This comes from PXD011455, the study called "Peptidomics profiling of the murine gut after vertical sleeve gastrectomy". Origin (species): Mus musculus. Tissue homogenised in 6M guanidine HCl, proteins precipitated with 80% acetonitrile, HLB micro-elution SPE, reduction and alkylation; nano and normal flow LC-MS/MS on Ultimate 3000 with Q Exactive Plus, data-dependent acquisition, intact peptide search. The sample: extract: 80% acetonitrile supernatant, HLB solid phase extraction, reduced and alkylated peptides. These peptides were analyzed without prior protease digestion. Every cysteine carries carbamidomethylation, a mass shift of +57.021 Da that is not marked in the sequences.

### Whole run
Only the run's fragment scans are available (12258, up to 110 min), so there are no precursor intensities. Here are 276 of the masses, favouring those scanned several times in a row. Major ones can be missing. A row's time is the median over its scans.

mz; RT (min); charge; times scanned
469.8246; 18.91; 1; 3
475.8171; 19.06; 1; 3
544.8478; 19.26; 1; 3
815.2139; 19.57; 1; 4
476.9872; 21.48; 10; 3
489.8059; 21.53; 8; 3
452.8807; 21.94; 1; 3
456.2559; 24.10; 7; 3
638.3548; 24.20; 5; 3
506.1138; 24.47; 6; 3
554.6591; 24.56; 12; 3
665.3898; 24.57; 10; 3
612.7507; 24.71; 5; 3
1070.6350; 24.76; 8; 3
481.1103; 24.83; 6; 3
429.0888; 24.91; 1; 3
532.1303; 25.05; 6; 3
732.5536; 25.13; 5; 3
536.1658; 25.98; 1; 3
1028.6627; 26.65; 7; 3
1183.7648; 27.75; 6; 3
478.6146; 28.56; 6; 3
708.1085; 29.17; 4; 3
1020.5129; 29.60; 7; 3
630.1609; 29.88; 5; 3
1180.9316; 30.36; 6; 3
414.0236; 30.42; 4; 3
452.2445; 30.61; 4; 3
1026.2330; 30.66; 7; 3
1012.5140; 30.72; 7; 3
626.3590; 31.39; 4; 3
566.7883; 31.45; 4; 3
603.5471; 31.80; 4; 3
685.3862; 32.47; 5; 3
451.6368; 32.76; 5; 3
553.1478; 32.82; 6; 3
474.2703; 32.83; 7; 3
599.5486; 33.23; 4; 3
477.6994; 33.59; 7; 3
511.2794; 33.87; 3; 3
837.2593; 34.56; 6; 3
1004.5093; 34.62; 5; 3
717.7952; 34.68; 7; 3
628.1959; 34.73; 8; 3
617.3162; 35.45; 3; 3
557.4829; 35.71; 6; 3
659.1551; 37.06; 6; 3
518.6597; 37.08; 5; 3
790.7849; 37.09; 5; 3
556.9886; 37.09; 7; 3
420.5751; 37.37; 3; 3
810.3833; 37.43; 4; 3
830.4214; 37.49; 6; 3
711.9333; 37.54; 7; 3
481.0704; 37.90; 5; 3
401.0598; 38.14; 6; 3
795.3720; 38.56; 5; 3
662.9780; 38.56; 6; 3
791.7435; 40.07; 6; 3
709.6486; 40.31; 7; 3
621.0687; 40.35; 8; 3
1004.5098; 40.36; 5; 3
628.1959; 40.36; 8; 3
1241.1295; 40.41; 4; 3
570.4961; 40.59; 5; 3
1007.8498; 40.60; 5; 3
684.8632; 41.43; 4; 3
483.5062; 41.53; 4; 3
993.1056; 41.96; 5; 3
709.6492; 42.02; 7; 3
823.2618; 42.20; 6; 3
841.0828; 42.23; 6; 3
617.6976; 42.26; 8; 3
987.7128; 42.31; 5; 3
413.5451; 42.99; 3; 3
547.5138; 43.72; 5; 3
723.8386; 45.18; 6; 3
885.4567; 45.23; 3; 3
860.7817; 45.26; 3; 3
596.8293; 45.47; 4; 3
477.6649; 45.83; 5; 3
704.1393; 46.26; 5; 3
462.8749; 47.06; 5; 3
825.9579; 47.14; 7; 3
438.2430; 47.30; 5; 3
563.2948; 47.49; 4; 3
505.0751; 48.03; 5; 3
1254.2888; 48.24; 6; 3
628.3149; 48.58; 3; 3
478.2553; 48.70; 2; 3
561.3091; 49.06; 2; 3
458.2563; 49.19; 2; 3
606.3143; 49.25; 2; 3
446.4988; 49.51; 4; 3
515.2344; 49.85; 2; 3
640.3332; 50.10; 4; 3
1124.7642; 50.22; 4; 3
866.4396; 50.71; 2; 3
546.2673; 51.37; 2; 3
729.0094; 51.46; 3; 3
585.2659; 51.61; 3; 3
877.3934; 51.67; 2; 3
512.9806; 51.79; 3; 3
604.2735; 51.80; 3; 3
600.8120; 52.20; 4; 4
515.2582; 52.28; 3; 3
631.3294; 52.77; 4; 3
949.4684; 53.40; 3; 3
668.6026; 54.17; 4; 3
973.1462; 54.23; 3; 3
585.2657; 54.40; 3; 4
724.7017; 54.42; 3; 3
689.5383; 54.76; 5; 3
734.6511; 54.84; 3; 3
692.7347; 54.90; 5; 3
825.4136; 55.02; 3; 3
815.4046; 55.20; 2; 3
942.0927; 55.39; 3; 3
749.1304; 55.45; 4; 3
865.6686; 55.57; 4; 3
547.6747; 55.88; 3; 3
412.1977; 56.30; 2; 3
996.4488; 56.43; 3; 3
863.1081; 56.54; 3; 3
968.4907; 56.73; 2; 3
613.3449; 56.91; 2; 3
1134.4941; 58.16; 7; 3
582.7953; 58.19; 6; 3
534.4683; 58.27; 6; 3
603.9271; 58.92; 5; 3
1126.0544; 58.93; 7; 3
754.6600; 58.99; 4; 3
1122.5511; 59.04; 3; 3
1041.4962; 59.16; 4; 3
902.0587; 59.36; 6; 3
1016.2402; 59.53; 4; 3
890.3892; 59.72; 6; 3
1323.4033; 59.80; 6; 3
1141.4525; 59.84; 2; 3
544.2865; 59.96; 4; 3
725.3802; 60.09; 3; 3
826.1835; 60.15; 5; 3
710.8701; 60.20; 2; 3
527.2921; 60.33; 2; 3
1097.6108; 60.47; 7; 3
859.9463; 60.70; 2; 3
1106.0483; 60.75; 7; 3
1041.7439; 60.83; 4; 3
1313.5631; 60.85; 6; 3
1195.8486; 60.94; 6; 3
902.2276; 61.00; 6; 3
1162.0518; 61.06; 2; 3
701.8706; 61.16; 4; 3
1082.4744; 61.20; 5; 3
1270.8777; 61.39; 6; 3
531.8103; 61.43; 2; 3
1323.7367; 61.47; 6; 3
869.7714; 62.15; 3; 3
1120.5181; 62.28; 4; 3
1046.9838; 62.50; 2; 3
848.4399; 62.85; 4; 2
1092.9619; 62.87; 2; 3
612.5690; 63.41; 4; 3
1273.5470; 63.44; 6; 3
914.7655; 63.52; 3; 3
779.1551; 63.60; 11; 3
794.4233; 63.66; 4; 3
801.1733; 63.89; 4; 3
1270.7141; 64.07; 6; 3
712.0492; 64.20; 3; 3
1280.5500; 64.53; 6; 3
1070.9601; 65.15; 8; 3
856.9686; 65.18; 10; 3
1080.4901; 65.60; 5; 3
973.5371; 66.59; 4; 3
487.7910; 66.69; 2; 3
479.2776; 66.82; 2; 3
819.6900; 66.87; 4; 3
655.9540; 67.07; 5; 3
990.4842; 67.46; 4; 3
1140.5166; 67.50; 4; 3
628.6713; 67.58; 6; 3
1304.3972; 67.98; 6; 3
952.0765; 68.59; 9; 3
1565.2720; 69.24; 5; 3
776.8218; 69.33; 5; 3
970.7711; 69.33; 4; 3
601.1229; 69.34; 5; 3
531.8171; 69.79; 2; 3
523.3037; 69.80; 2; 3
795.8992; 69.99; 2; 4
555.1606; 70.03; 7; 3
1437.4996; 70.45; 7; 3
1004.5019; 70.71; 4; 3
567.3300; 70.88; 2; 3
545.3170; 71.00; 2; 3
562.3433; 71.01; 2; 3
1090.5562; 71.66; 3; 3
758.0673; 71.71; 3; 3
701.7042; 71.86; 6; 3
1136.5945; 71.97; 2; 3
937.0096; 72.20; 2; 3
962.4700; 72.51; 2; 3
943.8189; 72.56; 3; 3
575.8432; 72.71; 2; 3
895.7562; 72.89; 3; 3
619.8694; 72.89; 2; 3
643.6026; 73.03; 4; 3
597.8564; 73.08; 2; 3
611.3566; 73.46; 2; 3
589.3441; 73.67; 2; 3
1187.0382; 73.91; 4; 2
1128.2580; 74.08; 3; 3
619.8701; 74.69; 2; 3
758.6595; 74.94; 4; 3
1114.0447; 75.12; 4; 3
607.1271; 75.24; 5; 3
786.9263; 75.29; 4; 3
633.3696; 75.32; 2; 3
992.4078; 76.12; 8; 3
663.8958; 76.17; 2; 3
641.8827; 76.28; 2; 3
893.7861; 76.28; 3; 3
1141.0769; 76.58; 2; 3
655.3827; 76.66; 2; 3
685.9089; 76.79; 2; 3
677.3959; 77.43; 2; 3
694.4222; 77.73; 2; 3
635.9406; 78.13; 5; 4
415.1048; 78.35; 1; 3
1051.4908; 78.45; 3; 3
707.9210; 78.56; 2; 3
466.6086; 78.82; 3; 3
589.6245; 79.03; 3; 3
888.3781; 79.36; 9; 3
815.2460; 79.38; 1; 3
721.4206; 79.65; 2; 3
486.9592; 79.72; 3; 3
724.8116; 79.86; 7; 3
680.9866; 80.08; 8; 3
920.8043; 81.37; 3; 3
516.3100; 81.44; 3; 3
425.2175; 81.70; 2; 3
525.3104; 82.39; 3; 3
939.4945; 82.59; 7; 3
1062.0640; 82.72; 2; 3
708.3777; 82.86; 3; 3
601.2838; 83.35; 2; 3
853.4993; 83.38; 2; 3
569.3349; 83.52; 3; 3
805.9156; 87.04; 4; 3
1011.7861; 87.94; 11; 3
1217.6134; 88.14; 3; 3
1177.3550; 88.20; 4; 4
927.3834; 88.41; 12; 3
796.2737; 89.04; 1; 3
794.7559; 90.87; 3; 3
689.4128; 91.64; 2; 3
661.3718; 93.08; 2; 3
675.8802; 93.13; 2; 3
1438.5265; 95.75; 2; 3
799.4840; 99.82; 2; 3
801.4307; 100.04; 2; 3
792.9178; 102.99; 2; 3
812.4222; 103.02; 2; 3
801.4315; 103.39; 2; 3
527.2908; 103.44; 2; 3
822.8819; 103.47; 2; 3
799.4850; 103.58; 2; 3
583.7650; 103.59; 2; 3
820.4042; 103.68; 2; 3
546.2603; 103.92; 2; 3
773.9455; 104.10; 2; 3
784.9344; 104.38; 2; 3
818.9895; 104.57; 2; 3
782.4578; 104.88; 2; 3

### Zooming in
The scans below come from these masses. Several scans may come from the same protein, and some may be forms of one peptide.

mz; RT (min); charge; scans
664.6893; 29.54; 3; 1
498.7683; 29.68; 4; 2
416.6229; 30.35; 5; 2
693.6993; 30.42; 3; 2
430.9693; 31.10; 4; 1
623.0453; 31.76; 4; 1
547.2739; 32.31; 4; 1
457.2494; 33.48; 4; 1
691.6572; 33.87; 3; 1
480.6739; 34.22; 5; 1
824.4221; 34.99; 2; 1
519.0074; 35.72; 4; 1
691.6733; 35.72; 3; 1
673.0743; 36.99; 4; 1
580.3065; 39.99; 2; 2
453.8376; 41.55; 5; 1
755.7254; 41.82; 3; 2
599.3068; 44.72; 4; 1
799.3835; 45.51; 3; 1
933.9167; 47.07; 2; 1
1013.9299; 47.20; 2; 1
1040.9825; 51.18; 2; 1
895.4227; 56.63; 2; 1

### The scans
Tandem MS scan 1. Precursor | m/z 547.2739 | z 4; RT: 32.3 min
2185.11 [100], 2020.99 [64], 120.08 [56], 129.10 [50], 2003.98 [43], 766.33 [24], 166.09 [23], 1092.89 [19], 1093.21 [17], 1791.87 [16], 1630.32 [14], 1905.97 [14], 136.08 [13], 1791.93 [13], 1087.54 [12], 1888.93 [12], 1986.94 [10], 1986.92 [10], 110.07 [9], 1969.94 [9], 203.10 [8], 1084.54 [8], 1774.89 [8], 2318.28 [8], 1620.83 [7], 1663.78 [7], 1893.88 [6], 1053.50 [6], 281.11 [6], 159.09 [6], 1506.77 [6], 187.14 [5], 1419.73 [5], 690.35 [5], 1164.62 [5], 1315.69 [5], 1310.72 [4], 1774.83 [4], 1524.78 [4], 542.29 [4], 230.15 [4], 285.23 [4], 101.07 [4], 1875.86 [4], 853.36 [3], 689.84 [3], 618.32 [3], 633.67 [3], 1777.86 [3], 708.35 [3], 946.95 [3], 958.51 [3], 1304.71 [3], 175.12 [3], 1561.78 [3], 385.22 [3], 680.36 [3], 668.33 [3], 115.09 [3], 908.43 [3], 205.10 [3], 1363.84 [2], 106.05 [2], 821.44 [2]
Explained peaks: immonium F 120.08 | immonium Y 136.08 | y_1 166.09 | b_2 230.15 | y_2 281.11 | b_7 908.43 | b_15-NH3 1774.89 | b_15 1791.93 | b_16-NH3 1888.93 | b_16 1905.97 | b_17-NH3 2003.98 | b_17 2020.99
Call: KTKYEEEINKRTAAENDF - highly likely

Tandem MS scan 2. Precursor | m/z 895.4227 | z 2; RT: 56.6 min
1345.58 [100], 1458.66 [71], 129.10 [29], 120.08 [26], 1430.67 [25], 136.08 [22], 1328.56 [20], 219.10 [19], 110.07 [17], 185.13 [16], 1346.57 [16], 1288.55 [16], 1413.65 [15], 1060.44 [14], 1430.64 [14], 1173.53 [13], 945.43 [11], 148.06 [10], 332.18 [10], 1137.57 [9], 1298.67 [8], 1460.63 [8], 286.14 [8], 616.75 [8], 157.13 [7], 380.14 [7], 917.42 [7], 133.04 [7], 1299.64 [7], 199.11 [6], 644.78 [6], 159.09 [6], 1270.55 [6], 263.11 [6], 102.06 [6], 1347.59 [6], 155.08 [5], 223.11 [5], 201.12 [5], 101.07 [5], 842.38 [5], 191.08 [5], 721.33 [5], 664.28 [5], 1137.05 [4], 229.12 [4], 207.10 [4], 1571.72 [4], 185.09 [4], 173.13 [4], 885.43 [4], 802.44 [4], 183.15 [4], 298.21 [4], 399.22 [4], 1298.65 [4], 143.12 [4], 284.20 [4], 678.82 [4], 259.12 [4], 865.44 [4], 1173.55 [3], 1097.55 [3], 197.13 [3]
Explained peaks: immonium E 102.06 | y_1 148.06 | internal-IA-CO 157.13 | internal-IA 185.13 | a_2 191.08 | internal-LD-CO 201.12 | y_2 219.10 | internal-LD 229.12 | internal-GII 284.20 | internal-LDG 286.14 | internal-IIA 298.21 | y_3 332.18 | internal-LDGI 399.22 | b_11 2+ 644.78 | b_12-H2O 2+ 664.28 | b_13-NH3 2+ 721.33 | b_9 1060.44 | b_10 1173.53 | b_11-H2O 1270.55 | b_11 1288.55 | b_12-NH3 1328.56 | b_12 1345.58 | a_13 1430.67 | b_13 1458.66
Call: SMDNNRNLDLDGIIAE - almost certain

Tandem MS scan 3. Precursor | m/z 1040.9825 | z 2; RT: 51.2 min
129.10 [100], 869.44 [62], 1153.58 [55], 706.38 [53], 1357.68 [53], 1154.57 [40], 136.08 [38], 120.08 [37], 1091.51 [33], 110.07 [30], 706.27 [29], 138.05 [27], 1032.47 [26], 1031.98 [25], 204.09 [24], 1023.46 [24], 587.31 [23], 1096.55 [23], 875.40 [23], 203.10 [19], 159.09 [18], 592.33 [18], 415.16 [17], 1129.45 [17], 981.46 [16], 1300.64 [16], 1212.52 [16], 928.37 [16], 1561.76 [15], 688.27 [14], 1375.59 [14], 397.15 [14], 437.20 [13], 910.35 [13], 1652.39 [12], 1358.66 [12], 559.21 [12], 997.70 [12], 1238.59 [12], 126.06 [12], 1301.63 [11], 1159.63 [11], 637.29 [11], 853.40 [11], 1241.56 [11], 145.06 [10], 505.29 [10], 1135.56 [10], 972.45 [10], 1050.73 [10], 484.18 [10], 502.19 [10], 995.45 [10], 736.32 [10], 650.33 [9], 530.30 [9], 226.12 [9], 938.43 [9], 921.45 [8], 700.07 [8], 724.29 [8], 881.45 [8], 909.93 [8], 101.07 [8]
Explained peaks: immonium F 120.08 | immonium Y 136.08 | b_2 145.06 | b_6-H2O 415.16 | b_7-H2O 502.19 | y_5 505.29 | b_8-H2O 559.21 | y_6 592.33 | b_9-H2O 706.27 | y_8 706.38 | b_9 724.29 | y_19 2+ 853.40 | y_9 869.44 | b_11-H2O 910.35 | b_11 928.37 | b_23-H2O 2+ 972.45 | b_23 2+ 981.46 | parent-H2O 2+ 1031.98 | parent-NH3 2+ 1032.47 | y_12 1096.55 | y_13-H2O 1135.56 | y_13 1153.58 | b_15 1212.52 | y_14 1300.64 | y_15 1357.68 | b_16 1375.59 | y_17 1561.76
Call: SGSGSGSGFGFGGGIYGGSGSKIT - almost certain

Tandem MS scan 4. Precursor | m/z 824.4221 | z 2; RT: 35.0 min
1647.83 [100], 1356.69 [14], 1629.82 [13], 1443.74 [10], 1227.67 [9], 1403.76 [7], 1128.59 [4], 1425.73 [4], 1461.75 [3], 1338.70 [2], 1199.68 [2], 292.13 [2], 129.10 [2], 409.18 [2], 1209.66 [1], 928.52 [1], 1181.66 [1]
Explained peaks: y_2 292.13 | b_8 928.52 | b_10 1128.59 | a_11 1199.68 | b_11-H2O 1209.66 | b_11 1227.67 | b_12-H2O 1338.70 | y_12 1403.76 | b_13-H2O 1425.73 | b_13 1443.74 | parent 1647.83
Call: EDIARKSKAEVESW - highly likely

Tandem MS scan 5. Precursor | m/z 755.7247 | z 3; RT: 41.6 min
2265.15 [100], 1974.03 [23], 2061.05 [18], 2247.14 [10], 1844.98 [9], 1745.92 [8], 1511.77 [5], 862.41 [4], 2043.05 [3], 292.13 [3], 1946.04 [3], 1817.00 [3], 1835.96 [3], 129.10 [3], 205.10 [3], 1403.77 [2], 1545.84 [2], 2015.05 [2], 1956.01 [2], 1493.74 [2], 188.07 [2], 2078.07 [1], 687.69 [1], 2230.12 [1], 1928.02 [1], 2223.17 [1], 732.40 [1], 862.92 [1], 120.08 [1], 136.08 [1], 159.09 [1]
Compared with scan 4, this peptide measures about 617.32 Da heavier. The peaks in common include that scan's y_2 and y_12. Moved by the same mass: that scan's b_8 to 1545.84 (b_13 here), b_10 to 1745.92 (b_15 here), b_11 to 1844.98 (b_16 here), b_13 to 2061.05 (b_18 here).
Explained peaks: b_2-NH3 2+ 120.08 | immonium Y 136.08 | immonium W 159.09 | y_1 205.10 | y_2 292.13 | b_7 862.41 | y_12 1403.77 | b_13 1545.84 | b_15 1745.92 | a_16 1817.00 | b_16 1844.98 | a_17 1946.04 | b_17-H2O 1956.01 | b_17 1974.03 | b_18-H2O 2043.05 | b_18 2061.05 | parent 2265.15
Call: VRAQYEDIARKSKAEVESW - highly likely

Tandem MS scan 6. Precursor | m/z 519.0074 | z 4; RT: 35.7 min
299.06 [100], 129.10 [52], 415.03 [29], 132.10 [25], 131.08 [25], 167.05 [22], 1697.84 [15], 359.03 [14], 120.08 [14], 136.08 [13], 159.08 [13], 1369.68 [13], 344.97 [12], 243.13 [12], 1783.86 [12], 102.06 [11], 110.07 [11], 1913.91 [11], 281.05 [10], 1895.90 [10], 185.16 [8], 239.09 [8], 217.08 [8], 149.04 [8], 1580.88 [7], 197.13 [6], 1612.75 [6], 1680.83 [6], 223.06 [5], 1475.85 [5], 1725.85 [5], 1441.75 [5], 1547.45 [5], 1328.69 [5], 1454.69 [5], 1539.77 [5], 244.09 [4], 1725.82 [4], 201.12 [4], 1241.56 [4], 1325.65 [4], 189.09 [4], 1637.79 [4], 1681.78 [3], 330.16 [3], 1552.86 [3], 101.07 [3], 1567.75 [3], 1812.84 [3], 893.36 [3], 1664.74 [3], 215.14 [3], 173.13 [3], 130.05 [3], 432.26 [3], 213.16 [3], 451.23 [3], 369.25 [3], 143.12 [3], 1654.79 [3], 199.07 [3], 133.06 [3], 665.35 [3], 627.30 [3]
Explained peaks: immonium Q 101.07 | immonium E 102.06 | immonium H 110.07 | a_2 131.08 | y_1 132.10 | b_2 159.08 | y_2-H2O 243.13 | y_3-H2O 330.16 | b_9-H2O 893.36 | b_12 1241.56 | b_13 1369.68 | b_15 1612.75 | a_16 1697.84 | b_16 1725.85 | b_17 1812.84
Call: SADQHGDSLKTTKNEISEL - highly likely

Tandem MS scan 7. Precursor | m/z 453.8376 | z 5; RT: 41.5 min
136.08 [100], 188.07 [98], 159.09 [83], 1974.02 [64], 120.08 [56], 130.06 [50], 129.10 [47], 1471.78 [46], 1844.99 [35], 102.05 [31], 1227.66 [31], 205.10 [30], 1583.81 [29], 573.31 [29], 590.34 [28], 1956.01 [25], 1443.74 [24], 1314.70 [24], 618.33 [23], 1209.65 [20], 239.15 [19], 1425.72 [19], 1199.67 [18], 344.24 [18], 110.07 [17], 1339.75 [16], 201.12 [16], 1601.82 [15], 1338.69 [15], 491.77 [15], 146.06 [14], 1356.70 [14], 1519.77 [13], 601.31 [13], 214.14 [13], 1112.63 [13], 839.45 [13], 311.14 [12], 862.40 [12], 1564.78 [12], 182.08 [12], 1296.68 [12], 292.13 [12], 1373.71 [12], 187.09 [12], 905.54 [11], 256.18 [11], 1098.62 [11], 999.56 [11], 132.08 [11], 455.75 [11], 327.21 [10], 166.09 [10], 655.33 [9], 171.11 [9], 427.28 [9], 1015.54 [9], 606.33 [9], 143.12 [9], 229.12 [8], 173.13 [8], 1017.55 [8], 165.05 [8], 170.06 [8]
The same neutral mass as scan 5, at another charge and at about the same time. The peaks in common include that scan's b_7, b_16, b_17, y_1 and y_2.
Explained peaks: immonium E 102.05 | b_2-NH3 2+ 120.08 | immonium Y 136.08 | immonium W 159.09 | y_1-H2O 187.09 | y_1 205.10 | b_2-NH3 239.15 | b_2 256.18 | y_2 292.13 | b_3 327.21 | a_5 590.34 | b_5-NH3 601.31 | b_5 618.33 | b_7 862.40 | b_16 1844.99 | b_17-H2O 1956.01 | b_17 1974.02
Call: VRAQYEDIARKSKAEVESW - highly likely

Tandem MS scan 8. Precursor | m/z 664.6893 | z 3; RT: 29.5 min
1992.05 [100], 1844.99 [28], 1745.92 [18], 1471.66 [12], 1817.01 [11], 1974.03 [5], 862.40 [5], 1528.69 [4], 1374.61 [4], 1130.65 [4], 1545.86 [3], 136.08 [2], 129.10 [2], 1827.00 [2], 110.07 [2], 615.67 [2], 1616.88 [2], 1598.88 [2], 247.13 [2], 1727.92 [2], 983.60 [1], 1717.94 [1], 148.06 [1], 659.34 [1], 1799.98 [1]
Relative to scan 5, the neutral mass is about 273.11 Da lighter. Shared peaks include that scan's b_7, b_13, b_15 and b_16. Shifted by that mass: scan 5's y_12 to 1130.65 (y_10 here).
Explained peaks: immonium Y 136.08 | y_1 148.06 | y_2 247.13 | b_7 862.40 | y_10 1130.65 | b_13 1545.86 | b_14-H2O 1598.88 | b_14 1616.88 | a_15 1717.94 | b_15-H2O 1727.92 | b_15 1745.92 | a_16 1817.01 | b_16-H2O 1827.00 | b_16 1844.99 | parent 1992.05
Call: VRAQYEDIARKSKAEVE - highly likely

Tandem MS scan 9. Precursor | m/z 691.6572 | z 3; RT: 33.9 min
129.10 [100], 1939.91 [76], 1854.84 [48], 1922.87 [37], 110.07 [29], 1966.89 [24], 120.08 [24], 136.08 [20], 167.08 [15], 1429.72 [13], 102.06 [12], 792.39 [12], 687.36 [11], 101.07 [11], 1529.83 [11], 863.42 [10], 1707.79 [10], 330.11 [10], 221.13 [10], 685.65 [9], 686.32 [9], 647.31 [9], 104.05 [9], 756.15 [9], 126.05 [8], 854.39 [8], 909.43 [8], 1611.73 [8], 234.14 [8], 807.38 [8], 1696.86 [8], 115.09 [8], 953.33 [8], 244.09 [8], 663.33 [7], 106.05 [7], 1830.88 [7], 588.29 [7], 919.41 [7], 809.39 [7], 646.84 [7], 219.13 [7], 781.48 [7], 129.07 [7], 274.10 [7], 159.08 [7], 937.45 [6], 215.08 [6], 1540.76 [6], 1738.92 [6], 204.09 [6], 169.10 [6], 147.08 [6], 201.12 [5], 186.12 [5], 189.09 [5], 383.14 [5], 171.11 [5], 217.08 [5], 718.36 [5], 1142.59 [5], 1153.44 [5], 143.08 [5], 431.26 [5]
Explained peaks: immonium Q 101.07 | immonium E 102.06 | immonium M 104.05 | y_1 106.05 | immonium H 110.07 | y_2-H2O 201.12 | a_2 215.08 | y_2 219.13 | internal-SAD 274.10 | b_3 330.11 | b_4-H2O 383.14 | y_12 2+ 646.84 | parent-H2O 3+ 685.65 | y_7 792.39 | b_16-H2O 2+ 854.39 | y_16-H2O 2+ 863.42 | b_17-NH3 2+ 919.41 | b_9 953.33 | b_11 1153.44 | y_13 1429.72 | y_14-NH3 1540.76 | b_15 1611.73 | b_16-H2O 1707.79 | y_17 1830.88 | b_17 1854.84
Call: [-17.0265]-QMSADQHGDSLKTTKNEIS - almost certain

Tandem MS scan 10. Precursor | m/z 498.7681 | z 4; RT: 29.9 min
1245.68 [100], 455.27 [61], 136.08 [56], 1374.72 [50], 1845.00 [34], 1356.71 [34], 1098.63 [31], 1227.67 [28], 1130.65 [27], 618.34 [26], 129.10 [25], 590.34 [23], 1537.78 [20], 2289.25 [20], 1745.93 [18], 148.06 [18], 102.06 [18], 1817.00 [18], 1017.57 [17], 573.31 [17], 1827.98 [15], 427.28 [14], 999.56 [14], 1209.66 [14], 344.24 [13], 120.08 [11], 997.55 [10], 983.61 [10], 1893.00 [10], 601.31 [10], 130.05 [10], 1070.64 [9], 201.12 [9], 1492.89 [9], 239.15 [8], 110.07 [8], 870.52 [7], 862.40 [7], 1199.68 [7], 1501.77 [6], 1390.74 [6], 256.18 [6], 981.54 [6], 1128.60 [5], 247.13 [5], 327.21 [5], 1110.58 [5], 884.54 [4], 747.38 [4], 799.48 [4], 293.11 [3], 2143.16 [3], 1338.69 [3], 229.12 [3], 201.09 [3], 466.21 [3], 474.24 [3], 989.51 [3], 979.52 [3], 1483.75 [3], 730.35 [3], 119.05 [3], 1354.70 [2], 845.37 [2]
Same neutral mass as scan 8, at another charge and at about the same time. The peaks in common include that scan's b_7, b_15, b_16, y_1, y_2 and y_10.
Explained peaks: immonium E 102.06 | y_1-H2O 130.05 | immonium Y 136.08 | y_1 148.06 | internal-AE 201.09 | y_2-H2O 229.12 | b_2-NH3 239.15 | y_2 247.13 | b_2 256.18 | internal-YE 293.11 | b_3 327.21 | a_4 427.28 | b_4 455.27 | a_5 590.34 | b_5-NH3 601.31 | b_5 618.34 | b_6-NH3 730.35 | b_6 747.38 | b_7 862.40 | y_9-H2O 999.56 | y_9 1017.57 | y_10 1130.65 | y_11-H2O 1227.67 | y_11 1245.68 | y_12-H2O 1356.71 | y_12 1374.72 | y_13 1537.78 | b_15 1745.93 | a_16 1817.00 | b_16-NH3 1827.98 | b_16 1845.00 | y_16 1893.00
Call: VRAQYEDIARKSKAEVE - almost certain

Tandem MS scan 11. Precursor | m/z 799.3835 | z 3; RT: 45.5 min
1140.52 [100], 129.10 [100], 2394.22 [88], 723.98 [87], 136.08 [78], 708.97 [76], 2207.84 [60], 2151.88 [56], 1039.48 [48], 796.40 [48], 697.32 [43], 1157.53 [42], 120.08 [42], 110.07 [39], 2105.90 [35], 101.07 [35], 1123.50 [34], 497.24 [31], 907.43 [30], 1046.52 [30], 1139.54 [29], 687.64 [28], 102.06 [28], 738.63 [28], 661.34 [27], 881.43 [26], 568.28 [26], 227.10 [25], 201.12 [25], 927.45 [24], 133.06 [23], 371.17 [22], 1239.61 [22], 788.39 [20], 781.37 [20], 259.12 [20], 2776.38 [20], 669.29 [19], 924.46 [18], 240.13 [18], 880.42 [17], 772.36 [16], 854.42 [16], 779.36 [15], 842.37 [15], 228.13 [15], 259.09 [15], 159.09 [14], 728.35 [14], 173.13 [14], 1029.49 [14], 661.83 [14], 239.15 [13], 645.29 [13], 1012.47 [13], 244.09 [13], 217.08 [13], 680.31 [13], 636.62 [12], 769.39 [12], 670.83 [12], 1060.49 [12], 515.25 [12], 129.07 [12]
Explained peaks: a_1 101.07 | immonium E 102.06 | immonium H 110.07 | b_2-H2O 2+ 120.08 | y_1 133.06 | internal-SL-CO 173.13 | internal-SL 201.12 | internal-ES 217.08 | internal-QV 228.13 | b_2-H2O 239.15 | b_2-NH3 240.13 | y_2-NH3 244.09 | internal-EE 259.09 | y_4 497.24 | b_9 2+ 515.25 | y_5 568.28 | b_12-NH3 2+ 670.83 | y_6-NH3 680.31 | y_6 697.32 | b_13-NH3 2+ 728.35 | y_14 2+ 769.39 | b_6 772.36 | y_7-NH3 779.36 | y_7 796.40 | b_7-NH3 842.37 | y_8-NH3 907.43 | y_8 924.46 | b_9-NH3 1012.47 | b_9 1029.49 | y_9 1039.48 | y_10-NH3 1123.50 | b_10-H2O 1139.54 | y_10 1140.52 | b_10 1157.53 | y_11 1239.61
Call: QKQEEESLGQVTDQVEAHVQN - almost certain

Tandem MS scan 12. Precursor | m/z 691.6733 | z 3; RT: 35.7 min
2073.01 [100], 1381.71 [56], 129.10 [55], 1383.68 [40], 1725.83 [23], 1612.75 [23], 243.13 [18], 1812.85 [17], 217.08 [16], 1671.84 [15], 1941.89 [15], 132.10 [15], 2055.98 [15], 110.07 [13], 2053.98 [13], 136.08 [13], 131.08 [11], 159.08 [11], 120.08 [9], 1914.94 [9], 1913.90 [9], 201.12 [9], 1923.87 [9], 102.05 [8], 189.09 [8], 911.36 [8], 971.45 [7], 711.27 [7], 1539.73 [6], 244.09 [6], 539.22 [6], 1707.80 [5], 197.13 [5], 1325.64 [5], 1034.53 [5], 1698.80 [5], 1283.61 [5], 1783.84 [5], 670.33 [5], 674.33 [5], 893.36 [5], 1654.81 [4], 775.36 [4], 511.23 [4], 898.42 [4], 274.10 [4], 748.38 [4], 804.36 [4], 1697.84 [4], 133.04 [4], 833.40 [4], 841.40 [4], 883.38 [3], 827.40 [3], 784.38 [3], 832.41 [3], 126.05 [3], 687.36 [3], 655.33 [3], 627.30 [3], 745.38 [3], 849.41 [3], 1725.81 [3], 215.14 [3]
Same neutral mass as scan 6, in a different charge state and at about the same time. The peaks in common include that scan's b_2, b_15, b_16, b_17 and y_1.
Explained peaks: immonium E 102.05 | immonium H 110.07 | a_2 131.08 | y_1 132.10 | b_2 159.08 | y_2-H2O 243.13 | b_3 274.10 | b_10-H2O 2+ 511.23 | b_5 539.22 | b_7 711.27 | b_9-H2O 893.36 | b_17-NH3 2+ 898.42 | b_18 2+ 971.45 | y_9 1034.53 | b_15 1612.75 | y_15-NH3 1654.81 | y_15 1671.84 | a_16 1697.84 | b_16-H2O 1707.80 | b_16 1725.83 | b_17 1812.85 | a_18 1913.90 | y_17 1914.94 | b_18-H2O 1923.87 | b_18 1941.89 | parent 2073.01
Call: SADQHGDSLKTTKNEISEL - almost certain

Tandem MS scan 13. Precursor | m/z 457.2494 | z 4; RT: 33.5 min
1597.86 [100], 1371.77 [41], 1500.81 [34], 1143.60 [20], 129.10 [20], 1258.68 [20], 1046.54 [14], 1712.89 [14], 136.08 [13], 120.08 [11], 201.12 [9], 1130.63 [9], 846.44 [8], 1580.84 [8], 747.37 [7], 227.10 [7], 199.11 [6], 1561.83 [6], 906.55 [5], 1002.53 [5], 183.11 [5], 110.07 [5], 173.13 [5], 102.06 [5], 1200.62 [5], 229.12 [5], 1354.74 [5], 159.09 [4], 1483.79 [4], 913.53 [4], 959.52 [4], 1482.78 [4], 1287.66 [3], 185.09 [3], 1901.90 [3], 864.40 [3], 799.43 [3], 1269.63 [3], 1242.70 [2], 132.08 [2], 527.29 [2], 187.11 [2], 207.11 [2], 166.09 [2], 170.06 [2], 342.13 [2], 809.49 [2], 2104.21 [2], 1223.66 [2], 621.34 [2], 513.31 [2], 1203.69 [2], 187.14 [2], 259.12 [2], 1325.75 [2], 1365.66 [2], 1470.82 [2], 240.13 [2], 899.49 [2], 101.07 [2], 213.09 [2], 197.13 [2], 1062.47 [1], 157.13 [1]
Explained peaks: immonium Q 101.07 | immonium E 102.06 | internal-DP-CO 185.09 | internal-PE-CO 199.11 | a_2 201.12 | internal-DP 213.09 | internal-PE 227.10 | b_2 229.12 | internal-DPE 342.13 | y_10-NH3 2+ 621.34 | y_13 2+ 799.43 | y_8 1002.53 | y_9 1130.63 | y_10 1258.68 | y_11-NH3 1354.74 | y_11 1371.77 | y_12-NH3 1483.79 | y_12 1500.81 | y_13-NH3 1580.84 | y_13 1597.86 | y_14 1712.89
Call: IDPEIQKIRTAEREQ - almost certain

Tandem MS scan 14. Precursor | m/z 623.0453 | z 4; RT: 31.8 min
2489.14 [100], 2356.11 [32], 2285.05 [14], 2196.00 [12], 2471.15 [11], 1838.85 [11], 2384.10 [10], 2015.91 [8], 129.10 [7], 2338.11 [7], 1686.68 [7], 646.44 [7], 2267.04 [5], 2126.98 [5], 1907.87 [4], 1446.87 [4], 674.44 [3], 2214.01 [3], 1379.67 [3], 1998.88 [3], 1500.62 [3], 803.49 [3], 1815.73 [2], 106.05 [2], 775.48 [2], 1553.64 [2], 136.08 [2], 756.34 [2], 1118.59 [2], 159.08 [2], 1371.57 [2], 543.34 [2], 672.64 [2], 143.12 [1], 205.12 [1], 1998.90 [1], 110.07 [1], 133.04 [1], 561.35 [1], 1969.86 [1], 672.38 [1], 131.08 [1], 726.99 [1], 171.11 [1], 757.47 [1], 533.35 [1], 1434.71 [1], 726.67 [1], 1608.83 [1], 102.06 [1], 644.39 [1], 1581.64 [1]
Explained peaks: immonium E 102.06 | y_1 106.05 | immonium C(cam) 133.04 | immonium Y 136.08 | y_2 205.12 | a_4 533.35 | b_4-H2O 543.34 | b_4 561.35 | a_5 646.44 | b_5 674.44 | a_6 775.48 | b_6 803.49 | b_9 1118.59 | y_12 1371.57 | b_11 1434.71 | y_13 1500.62 | y_15 1686.68 | y_16 1815.73 | b_15 1838.85 | b_16 1998.88 | b_17 2126.98 | b_18-H2O 2196.00 | b_18 2214.01 | b_19-H2O 2267.04 | b_19 2285.05 | a_20 2356.11 | b_20 2384.10
Call: YRKLLEGEECRMSGECKSAVS - almost certain

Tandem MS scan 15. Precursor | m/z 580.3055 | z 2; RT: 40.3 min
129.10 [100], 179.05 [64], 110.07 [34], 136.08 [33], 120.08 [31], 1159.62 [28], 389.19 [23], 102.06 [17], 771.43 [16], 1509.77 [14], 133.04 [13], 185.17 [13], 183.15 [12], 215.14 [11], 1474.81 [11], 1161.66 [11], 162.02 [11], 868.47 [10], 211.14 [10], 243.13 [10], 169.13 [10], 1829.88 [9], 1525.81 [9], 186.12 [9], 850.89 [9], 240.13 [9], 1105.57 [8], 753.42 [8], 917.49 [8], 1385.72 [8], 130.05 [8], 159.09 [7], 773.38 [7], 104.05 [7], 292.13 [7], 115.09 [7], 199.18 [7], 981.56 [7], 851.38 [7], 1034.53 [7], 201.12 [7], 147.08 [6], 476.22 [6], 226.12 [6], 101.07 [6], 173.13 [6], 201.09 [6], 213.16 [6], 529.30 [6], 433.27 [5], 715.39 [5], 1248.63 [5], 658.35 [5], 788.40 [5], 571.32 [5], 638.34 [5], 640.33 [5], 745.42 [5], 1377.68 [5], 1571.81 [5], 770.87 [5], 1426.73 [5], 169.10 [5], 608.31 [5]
Explained peaks: no assignments
Call: not identified

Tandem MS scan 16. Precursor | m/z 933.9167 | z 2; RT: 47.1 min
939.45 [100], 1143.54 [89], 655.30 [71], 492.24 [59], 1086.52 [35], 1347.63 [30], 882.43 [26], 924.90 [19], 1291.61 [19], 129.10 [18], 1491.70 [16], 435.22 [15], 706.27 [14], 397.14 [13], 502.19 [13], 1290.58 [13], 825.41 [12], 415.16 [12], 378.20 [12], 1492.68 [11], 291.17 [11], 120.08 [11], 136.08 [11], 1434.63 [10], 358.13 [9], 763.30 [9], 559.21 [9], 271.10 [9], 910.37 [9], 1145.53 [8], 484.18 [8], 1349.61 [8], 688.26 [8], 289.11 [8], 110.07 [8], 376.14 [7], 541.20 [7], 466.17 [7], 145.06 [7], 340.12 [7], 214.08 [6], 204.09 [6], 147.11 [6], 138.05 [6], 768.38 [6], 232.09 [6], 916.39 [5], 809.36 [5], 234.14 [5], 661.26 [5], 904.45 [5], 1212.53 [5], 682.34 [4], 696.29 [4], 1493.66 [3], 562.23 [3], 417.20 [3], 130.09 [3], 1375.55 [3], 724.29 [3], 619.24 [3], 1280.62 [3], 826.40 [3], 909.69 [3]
Compared with scan 3, the neutral mass is about 214.13 Da lighter. Recurring here: scan 3's b_2, b_9 and b_15. Shifted by that mass: scan 3's y_5 to 291.17 (y_3 here), y_6 to 378.20 (y_4 here), y_8 to 492.24 (y_6 here), y_9 to 655.30 (y_7 here), y_12 to 882.43 (y_10 here).
Explained peaks: immonium F 120.08 | y_1-H2O 129.10 | y_1-NH3 130.09 | immonium Y 136.08 | b_2 145.06 | y_1 147.11 | b_3-H2O 214.08 | b_3 232.09 | y_2 234.14 | b_4-H2O 271.10 | b_4 289.11 | y_3 291.17 | b_5-H2O 358.13 | b_5 376.14 | y_4 378.20 | b_6-H2O 415.16 | y_5-H2O 417.20 | y_5 435.22 | y_6 492.24 | b_7-H2O 502.19 | b_8-H2O 559.21 | y_7 655.30 | a_9 696.29 | b_9-H2O 706.27 | b_9 724.29 | b_10-H2O 763.30 | y_8 768.38 | y_19-H2O 2+ 809.36 | y_9 825.41 | y_10 882.43 | b_11-H2O 910.37 | parent-H2O 2+ 924.90 | y_11 939.45 | y_12 1086.52 | y_13 1143.54 | b_15 1212.53 | y_15 1347.63 | y_17 1491.70
Call: SGSGSGSGFGFGGGIYGGSGSK - almost certain

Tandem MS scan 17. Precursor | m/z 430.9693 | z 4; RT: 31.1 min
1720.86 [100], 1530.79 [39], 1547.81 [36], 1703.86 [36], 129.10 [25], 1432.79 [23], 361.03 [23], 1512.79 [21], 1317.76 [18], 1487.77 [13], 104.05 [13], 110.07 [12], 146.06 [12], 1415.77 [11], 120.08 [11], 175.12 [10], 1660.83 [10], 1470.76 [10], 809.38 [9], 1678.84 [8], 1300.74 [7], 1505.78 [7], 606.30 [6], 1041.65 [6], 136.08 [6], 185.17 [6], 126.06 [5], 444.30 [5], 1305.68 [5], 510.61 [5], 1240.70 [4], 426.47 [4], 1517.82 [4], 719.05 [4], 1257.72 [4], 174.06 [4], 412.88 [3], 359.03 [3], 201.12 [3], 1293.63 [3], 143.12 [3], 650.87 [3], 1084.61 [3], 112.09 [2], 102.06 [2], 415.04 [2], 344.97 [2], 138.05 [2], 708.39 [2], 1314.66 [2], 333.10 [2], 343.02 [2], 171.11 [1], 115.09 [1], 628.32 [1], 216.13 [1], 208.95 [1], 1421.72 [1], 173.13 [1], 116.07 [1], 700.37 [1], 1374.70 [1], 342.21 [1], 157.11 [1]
Explained peaks: immonium E 102.06 | immonium M 104.05 | immonium R-NH3 112.09 | immonium F 120.08 | a_1 146.06 | y_1-H2O 157.11 | b_1 174.06 | y_1 175.12 | parent-H2O 4+ 426.47 | y_3 444.30 | y_9-NH3 2+ 650.87 | y_10-NH3 2+ 708.39 | y_7 1041.65 | y_9-NH3 1300.74 | y_9 1317.76 | y_10-NH3 1415.77 | y_10 1432.79 | y_11-NH3 1530.79 | y_11 1547.81 | parent 1720.86
Call: [+42.0106]-MDDFERRRELRR - highly likely

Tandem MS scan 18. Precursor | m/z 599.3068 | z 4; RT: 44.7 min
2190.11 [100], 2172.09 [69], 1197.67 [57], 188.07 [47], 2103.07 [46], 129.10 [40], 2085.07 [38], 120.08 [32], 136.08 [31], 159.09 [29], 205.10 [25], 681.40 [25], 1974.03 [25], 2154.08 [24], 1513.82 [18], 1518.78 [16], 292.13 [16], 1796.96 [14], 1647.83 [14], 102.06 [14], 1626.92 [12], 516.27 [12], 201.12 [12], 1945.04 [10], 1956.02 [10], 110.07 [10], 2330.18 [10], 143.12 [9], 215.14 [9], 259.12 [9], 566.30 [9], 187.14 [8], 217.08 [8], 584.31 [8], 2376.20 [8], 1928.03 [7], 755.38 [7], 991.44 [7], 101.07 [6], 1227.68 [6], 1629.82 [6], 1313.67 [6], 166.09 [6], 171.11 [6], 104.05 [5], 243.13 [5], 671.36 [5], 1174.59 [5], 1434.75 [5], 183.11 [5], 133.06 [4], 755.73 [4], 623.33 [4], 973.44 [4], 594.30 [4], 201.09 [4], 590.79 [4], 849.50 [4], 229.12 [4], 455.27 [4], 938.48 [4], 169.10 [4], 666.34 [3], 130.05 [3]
Against scan 5, the neutral mass is about 129.05 Da heavier. Recurring here: scan 5's y_1 and y_2. Shifted by that mass: that scan's b_7 to 991.44 (b_8 here), b_16 to 1974.03 (b_17 here), b_17 to 2103.07 (b_18 here), b_18 to 2190.11 (b_19 here).
Explained peaks: immonium Q 101.07 | a_1 102.06 | immonium Y 136.08 | immonium W 159.09 | internal-AE 201.09 | a_2 201.12 | y_1 205.10 | internal-ES 217.08 | b_2 229.12 | y_2 292.13 | internal-VRAQ 455.27 | b_13 3+ 516.27 | b_5-H2O 566.30 | b_5 584.31 | b_11 2+ 666.34 | y_19 3+ 755.73 | b_8-H2O 973.44 | b_8 991.44 | b_11-H2O 1313.67 | y_13 1518.78 | y_14-H2O 1629.82 | y_14 1647.83 | b_17-H2O 1956.02 | b_17 1974.03 | b_18-H2O 2085.07 | b_18 2103.07 | b_19-H2O 2172.09 | b_19 2190.11
Call: EVRAQYEDIARKSKAEVESW - almost certain

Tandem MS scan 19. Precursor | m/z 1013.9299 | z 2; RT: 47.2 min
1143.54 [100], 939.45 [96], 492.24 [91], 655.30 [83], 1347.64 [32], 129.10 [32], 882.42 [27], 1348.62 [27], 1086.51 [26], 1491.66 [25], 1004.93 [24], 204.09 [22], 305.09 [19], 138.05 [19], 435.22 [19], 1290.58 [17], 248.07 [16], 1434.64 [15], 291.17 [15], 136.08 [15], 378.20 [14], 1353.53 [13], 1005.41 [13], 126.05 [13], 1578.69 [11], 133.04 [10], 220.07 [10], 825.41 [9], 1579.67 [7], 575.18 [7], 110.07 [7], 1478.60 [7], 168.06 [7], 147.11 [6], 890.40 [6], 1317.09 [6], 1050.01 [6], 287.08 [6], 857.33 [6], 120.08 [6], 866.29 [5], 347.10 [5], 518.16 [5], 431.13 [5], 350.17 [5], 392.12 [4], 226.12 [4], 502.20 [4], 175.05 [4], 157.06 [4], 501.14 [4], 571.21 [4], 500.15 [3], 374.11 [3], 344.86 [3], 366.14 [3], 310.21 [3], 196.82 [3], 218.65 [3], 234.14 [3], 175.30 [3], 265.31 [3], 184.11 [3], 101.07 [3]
Relative to scan 16, this peptide measures about 160.03 Da heavier. The peaks in common include scan 16's y_6, y_7, y_9, y_10, y_11, y_12, y_13 and y_15. Shifted by that mass: that scan's b_2 to 305.09 (b_3 here), b_3 to 392.12 (b_4 here).
Explained peaks: immonium F 120.08 | y_1-H2O 129.10 | a_1 133.04 | immonium Y 136.08 | y_1 147.11 | a_2 220.07 | y_2 234.14 | b_2 248.07 | b_3-H2O 287.08 | y_3 291.17 | b_3 305.09 | b_4-H2O 374.11 | y_4 378.20 | b_4 392.12 | b_5-H2O 431.13 | y_5 435.22 | y_6 492.24 | b_6-H2O 518.16 | b_7-H2O 575.18 | y_7 655.30 | y_9 825.41 | y_10 882.42 | y_21 2+ 890.40 | y_11 939.45 | parent-H2O 2+ 1004.93 | parent-NH3 2+ 1005.41 | y_12 1086.51 | y_13 1143.54 | y_15 1347.64 | y_16 1434.64 | y_17 1491.66
Call: CSGSGSGSGFGFGGGIYGGSGSK - almost certain

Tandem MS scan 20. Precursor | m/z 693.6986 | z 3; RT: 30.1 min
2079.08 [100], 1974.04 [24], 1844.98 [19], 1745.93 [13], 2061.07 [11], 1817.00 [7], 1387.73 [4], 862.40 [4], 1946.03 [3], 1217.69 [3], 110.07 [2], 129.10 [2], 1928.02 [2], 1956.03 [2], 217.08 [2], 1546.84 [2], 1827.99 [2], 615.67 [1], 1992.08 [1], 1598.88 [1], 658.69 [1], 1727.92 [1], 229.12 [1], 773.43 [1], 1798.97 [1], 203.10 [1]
Against scan 8, this peptide measures about 87.03 Da heavier. The peaks in common include that scan's b_7, b_15 and b_16. Shifted by that mass: scan 8's y_10 to 1217.69 (y_11 here).
Explained peaks: y_2-H2O 217.08 | b_13 2+ 773.43 | b_7 862.40 | y_11 1217.69 | b_14-H2O 1598.88 | b_15-H2O 1727.92 | b_15 1745.93 | a_16 1817.00 | b_16-NH3 1827.99 | b_16 1844.98 | b_17-H2O 1956.03 | b_17 1974.04 | parent 2079.08
Call: VRAQYEDIARKSKAEVES - highly likely

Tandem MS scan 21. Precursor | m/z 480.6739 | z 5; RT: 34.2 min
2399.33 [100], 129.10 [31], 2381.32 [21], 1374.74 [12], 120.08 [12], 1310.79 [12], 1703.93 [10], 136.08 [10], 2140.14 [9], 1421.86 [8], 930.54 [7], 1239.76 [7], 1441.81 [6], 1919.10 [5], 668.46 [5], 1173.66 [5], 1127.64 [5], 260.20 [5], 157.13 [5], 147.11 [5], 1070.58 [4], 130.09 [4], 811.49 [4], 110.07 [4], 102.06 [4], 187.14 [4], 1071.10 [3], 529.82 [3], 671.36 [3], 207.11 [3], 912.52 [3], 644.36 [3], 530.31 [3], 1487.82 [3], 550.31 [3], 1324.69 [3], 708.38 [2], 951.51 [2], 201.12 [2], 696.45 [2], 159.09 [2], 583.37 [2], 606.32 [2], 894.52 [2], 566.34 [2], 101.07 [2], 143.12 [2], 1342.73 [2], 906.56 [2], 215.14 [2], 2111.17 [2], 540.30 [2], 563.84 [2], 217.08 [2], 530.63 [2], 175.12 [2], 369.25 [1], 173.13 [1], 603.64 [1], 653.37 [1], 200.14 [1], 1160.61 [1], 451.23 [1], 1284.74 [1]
Explained peaks: immonium E 102.06 | y_1-H2O 129.10 | y_1-NH3 130.09 | y_1 147.11 | a_2 157.13 | y_2 260.20 | y_9 2+ 529.82 | b_5-NH3 566.34 | b_5 583.37 | y_16 3+ 606.32 | y_11 2+ 644.36 | a_6 668.46 | b_12 2+ 671.36 | b_6 696.45 | b_7 811.49 | b_8-H2O 894.52 | b_8 912.52 | y_8 930.54 | b_19 2+ 1070.58 | y_10 1173.66 | b_12-NH3 1324.69 | y_12 1374.74 | y_13 1487.82 | b_19 2140.14 | parent 2399.33
Call: ALRKNLDTLSNDKGRLQSELK - almost certain

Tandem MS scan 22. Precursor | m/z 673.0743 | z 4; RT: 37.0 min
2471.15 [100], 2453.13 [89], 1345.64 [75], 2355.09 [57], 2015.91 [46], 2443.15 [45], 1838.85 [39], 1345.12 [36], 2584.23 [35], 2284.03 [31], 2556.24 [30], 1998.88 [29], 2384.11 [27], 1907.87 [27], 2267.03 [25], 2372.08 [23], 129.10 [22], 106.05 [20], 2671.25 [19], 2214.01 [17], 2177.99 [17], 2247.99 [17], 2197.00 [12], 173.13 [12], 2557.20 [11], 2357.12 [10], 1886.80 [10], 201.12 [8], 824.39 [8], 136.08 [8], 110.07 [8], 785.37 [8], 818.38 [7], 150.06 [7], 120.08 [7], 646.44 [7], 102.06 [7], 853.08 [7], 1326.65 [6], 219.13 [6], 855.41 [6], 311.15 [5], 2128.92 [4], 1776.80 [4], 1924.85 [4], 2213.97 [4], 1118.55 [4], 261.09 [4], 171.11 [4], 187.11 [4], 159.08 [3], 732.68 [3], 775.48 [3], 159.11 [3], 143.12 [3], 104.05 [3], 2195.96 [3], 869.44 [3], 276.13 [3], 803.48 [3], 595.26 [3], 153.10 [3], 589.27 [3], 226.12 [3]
Against scan 14, the neutral mass is about 200.12 Da heavier. Shared peaks include scan 14's b_6, b_15, b_16, b_18, b_20 and y_1. Moved by the same mass: that scan's y_15 to 1886.80 (y_17 here).
Explained peaks: immonium E 102.06 | immonium M 104.05 | y_1 106.05 | immonium Y 136.08 | internal-AV-CO 143.12 | internal-SA 159.08 | internal-VS-CO 159.11 | internal-AV 171.11 | internal-VS 187.11 | y_2-H2O 201.12 | y_2 219.13 | a_6 775.48 | b_6 803.48 | b_13-NH3 2+ 818.38 | b_21 3+ 824.39 | b_14 2+ 855.41 | b_15 1838.85 | y_17 1886.80 | b_16 1998.88 | y_19 2128.92 | b_18-NH3 2197.00 | b_18 2214.01 | b_19-H2O 2267.03 | b_20 2384.11 | a_21 2443.15 | b_21-H2O 2453.13 | b_21 2471.15 | a_22 2556.24 | b_22 2584.23
Call: YRKLLEGEECRMSGECKSAVSIS - highly likely

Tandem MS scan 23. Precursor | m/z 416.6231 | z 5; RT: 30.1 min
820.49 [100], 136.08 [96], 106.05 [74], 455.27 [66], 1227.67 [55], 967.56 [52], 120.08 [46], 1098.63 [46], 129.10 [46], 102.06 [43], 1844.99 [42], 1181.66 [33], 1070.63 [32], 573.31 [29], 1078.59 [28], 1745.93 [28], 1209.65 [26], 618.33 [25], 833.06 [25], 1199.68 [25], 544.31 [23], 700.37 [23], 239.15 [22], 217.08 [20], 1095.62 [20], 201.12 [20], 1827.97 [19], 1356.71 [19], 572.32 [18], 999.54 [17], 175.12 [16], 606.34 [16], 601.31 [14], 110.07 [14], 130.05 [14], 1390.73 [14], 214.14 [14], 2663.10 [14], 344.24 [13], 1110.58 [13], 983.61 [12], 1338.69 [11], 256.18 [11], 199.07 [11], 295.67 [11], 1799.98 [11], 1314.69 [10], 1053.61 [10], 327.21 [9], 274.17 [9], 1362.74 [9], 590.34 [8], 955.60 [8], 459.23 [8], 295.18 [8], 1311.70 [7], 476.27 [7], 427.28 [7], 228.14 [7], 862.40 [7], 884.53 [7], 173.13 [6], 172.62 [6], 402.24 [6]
Same neutral mass as scan 20, at another charge and at about the same time. Shared peaks include that scan's b_7, b_15 and b_16.
Explained peaks: immonium E 102.06 | y_1 106.05 | b_2-NH3 2+ 120.08 | immonium Y 136.08 | y_2-H2O 217.08 | b_4 2+ 228.14 | b_2-NH3 239.15 | b_2 256.18 | b_3 327.21 | a_4 427.28 | b_4 455.27 | a_5 590.34 | b_5-NH3 601.31 | b_5 618.33 | b_12-H2O 2+ 700.37 | b_7 862.40 | y_11-H2O 1199.68 | y_12-H2O 1314.69 | b_15 1745.93 | b_16-NH3 1827.97 | b_16 1844.99
Call: VRAQYEDIARKSKAEVES - highly likely

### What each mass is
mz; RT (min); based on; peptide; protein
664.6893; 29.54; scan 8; VRAQYEDIARKSKAEVE; Krt4 (or a close relative), a contaminant
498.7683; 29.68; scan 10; VRAQYEDIARKSKAEVE; Krt4 (or a close relative), a contaminant
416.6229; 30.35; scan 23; VRAQYEDIARKSKAEVES; Krt4 (or a close relative), a contaminant
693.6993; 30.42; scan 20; VRAQYEDIARKSKAEVES; Krt4 (or a close relative), a contaminant
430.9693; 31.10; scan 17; [+42.0106]-MDDFERRRELRR; Cald1
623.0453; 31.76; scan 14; YRKLLEGEECRMSGECKSAVS; Krt4 (or a close relative), a contaminant
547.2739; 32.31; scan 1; KTKYEEEINKRTAAENDF; Krt4 (or a close relative), a contaminant
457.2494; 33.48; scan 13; IDPEIQKIRTAEREQ; Krt4 (or a close relative), a contaminant
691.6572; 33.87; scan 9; [-17.0265]-QMSADQHGDSLKTTKNEIS; Krt4 (or a close relative), a contaminant
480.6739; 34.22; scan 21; ALRKNLDTLSNDKGRLQSELK; Krt4 (or a close relative), a contaminant
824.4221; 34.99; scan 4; EDIARKSKAEVESW; Krt4 (or a close relative), a contaminant
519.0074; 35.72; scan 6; SADQHGDSLKTTKNEISEL; Krt4 (or a close relative), a contaminant
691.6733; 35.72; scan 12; SADQHGDSLKTTKNEISEL; Krt4 (or a close relative), a contaminant
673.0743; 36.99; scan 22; YRKLLEGEECRMSGECKSAVSIS; Krt4 (or a close relative), a contaminant
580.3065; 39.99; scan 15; unassigned; -
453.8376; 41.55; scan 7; VRAQYEDIARKSKAEVESW; Krt4 (or a close relative), a contaminant
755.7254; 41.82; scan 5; VRAQYEDIARKSKAEVESW; Krt4 (or a close relative), a contaminant
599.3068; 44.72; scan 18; EVRAQYEDIARKSKAEVESW; Krt4 (or a close relative), a contaminant
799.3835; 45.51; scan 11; QKQEEESLGQVTDQVEAHVQN; Cald1
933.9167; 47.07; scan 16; SGSGSGSGFGFGGGIYGGSGSK; Krt4 (or a close relative), a contaminant
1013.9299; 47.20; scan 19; CSGSGSGSGFGFGGGIYGGSGSK; Krt4 (or a close relative), a contaminant
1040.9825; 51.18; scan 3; SGSGSGSGFGFGGGIYGGSGSKIT; Krt4 (or a close relative), a contaminant
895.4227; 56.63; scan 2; SMDNNRNLDLDGIIAE; Krt4 (or a close relative), a contaminant

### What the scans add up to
- Scans 1, 2, 3, 4, 5, 6, 7, 8, 9, 10, 12, 13, 14, 16, 18, 19, 20, 21, 22 and 23: 16 peptides of Keratin, type II cytoskeletal 4 (Krt4, P07744), a common contaminant. These scans cover residues 135-149, 203-223, 233-250, 304-338, 347-367, 448-470 and 490-514 of its 525 residues.
- Scans 11 and 17: 2 peptides of Caldesmon 1 (Cald1, E9QA15). These scans cover residues 1-12 and 52-72 of its 768 residues.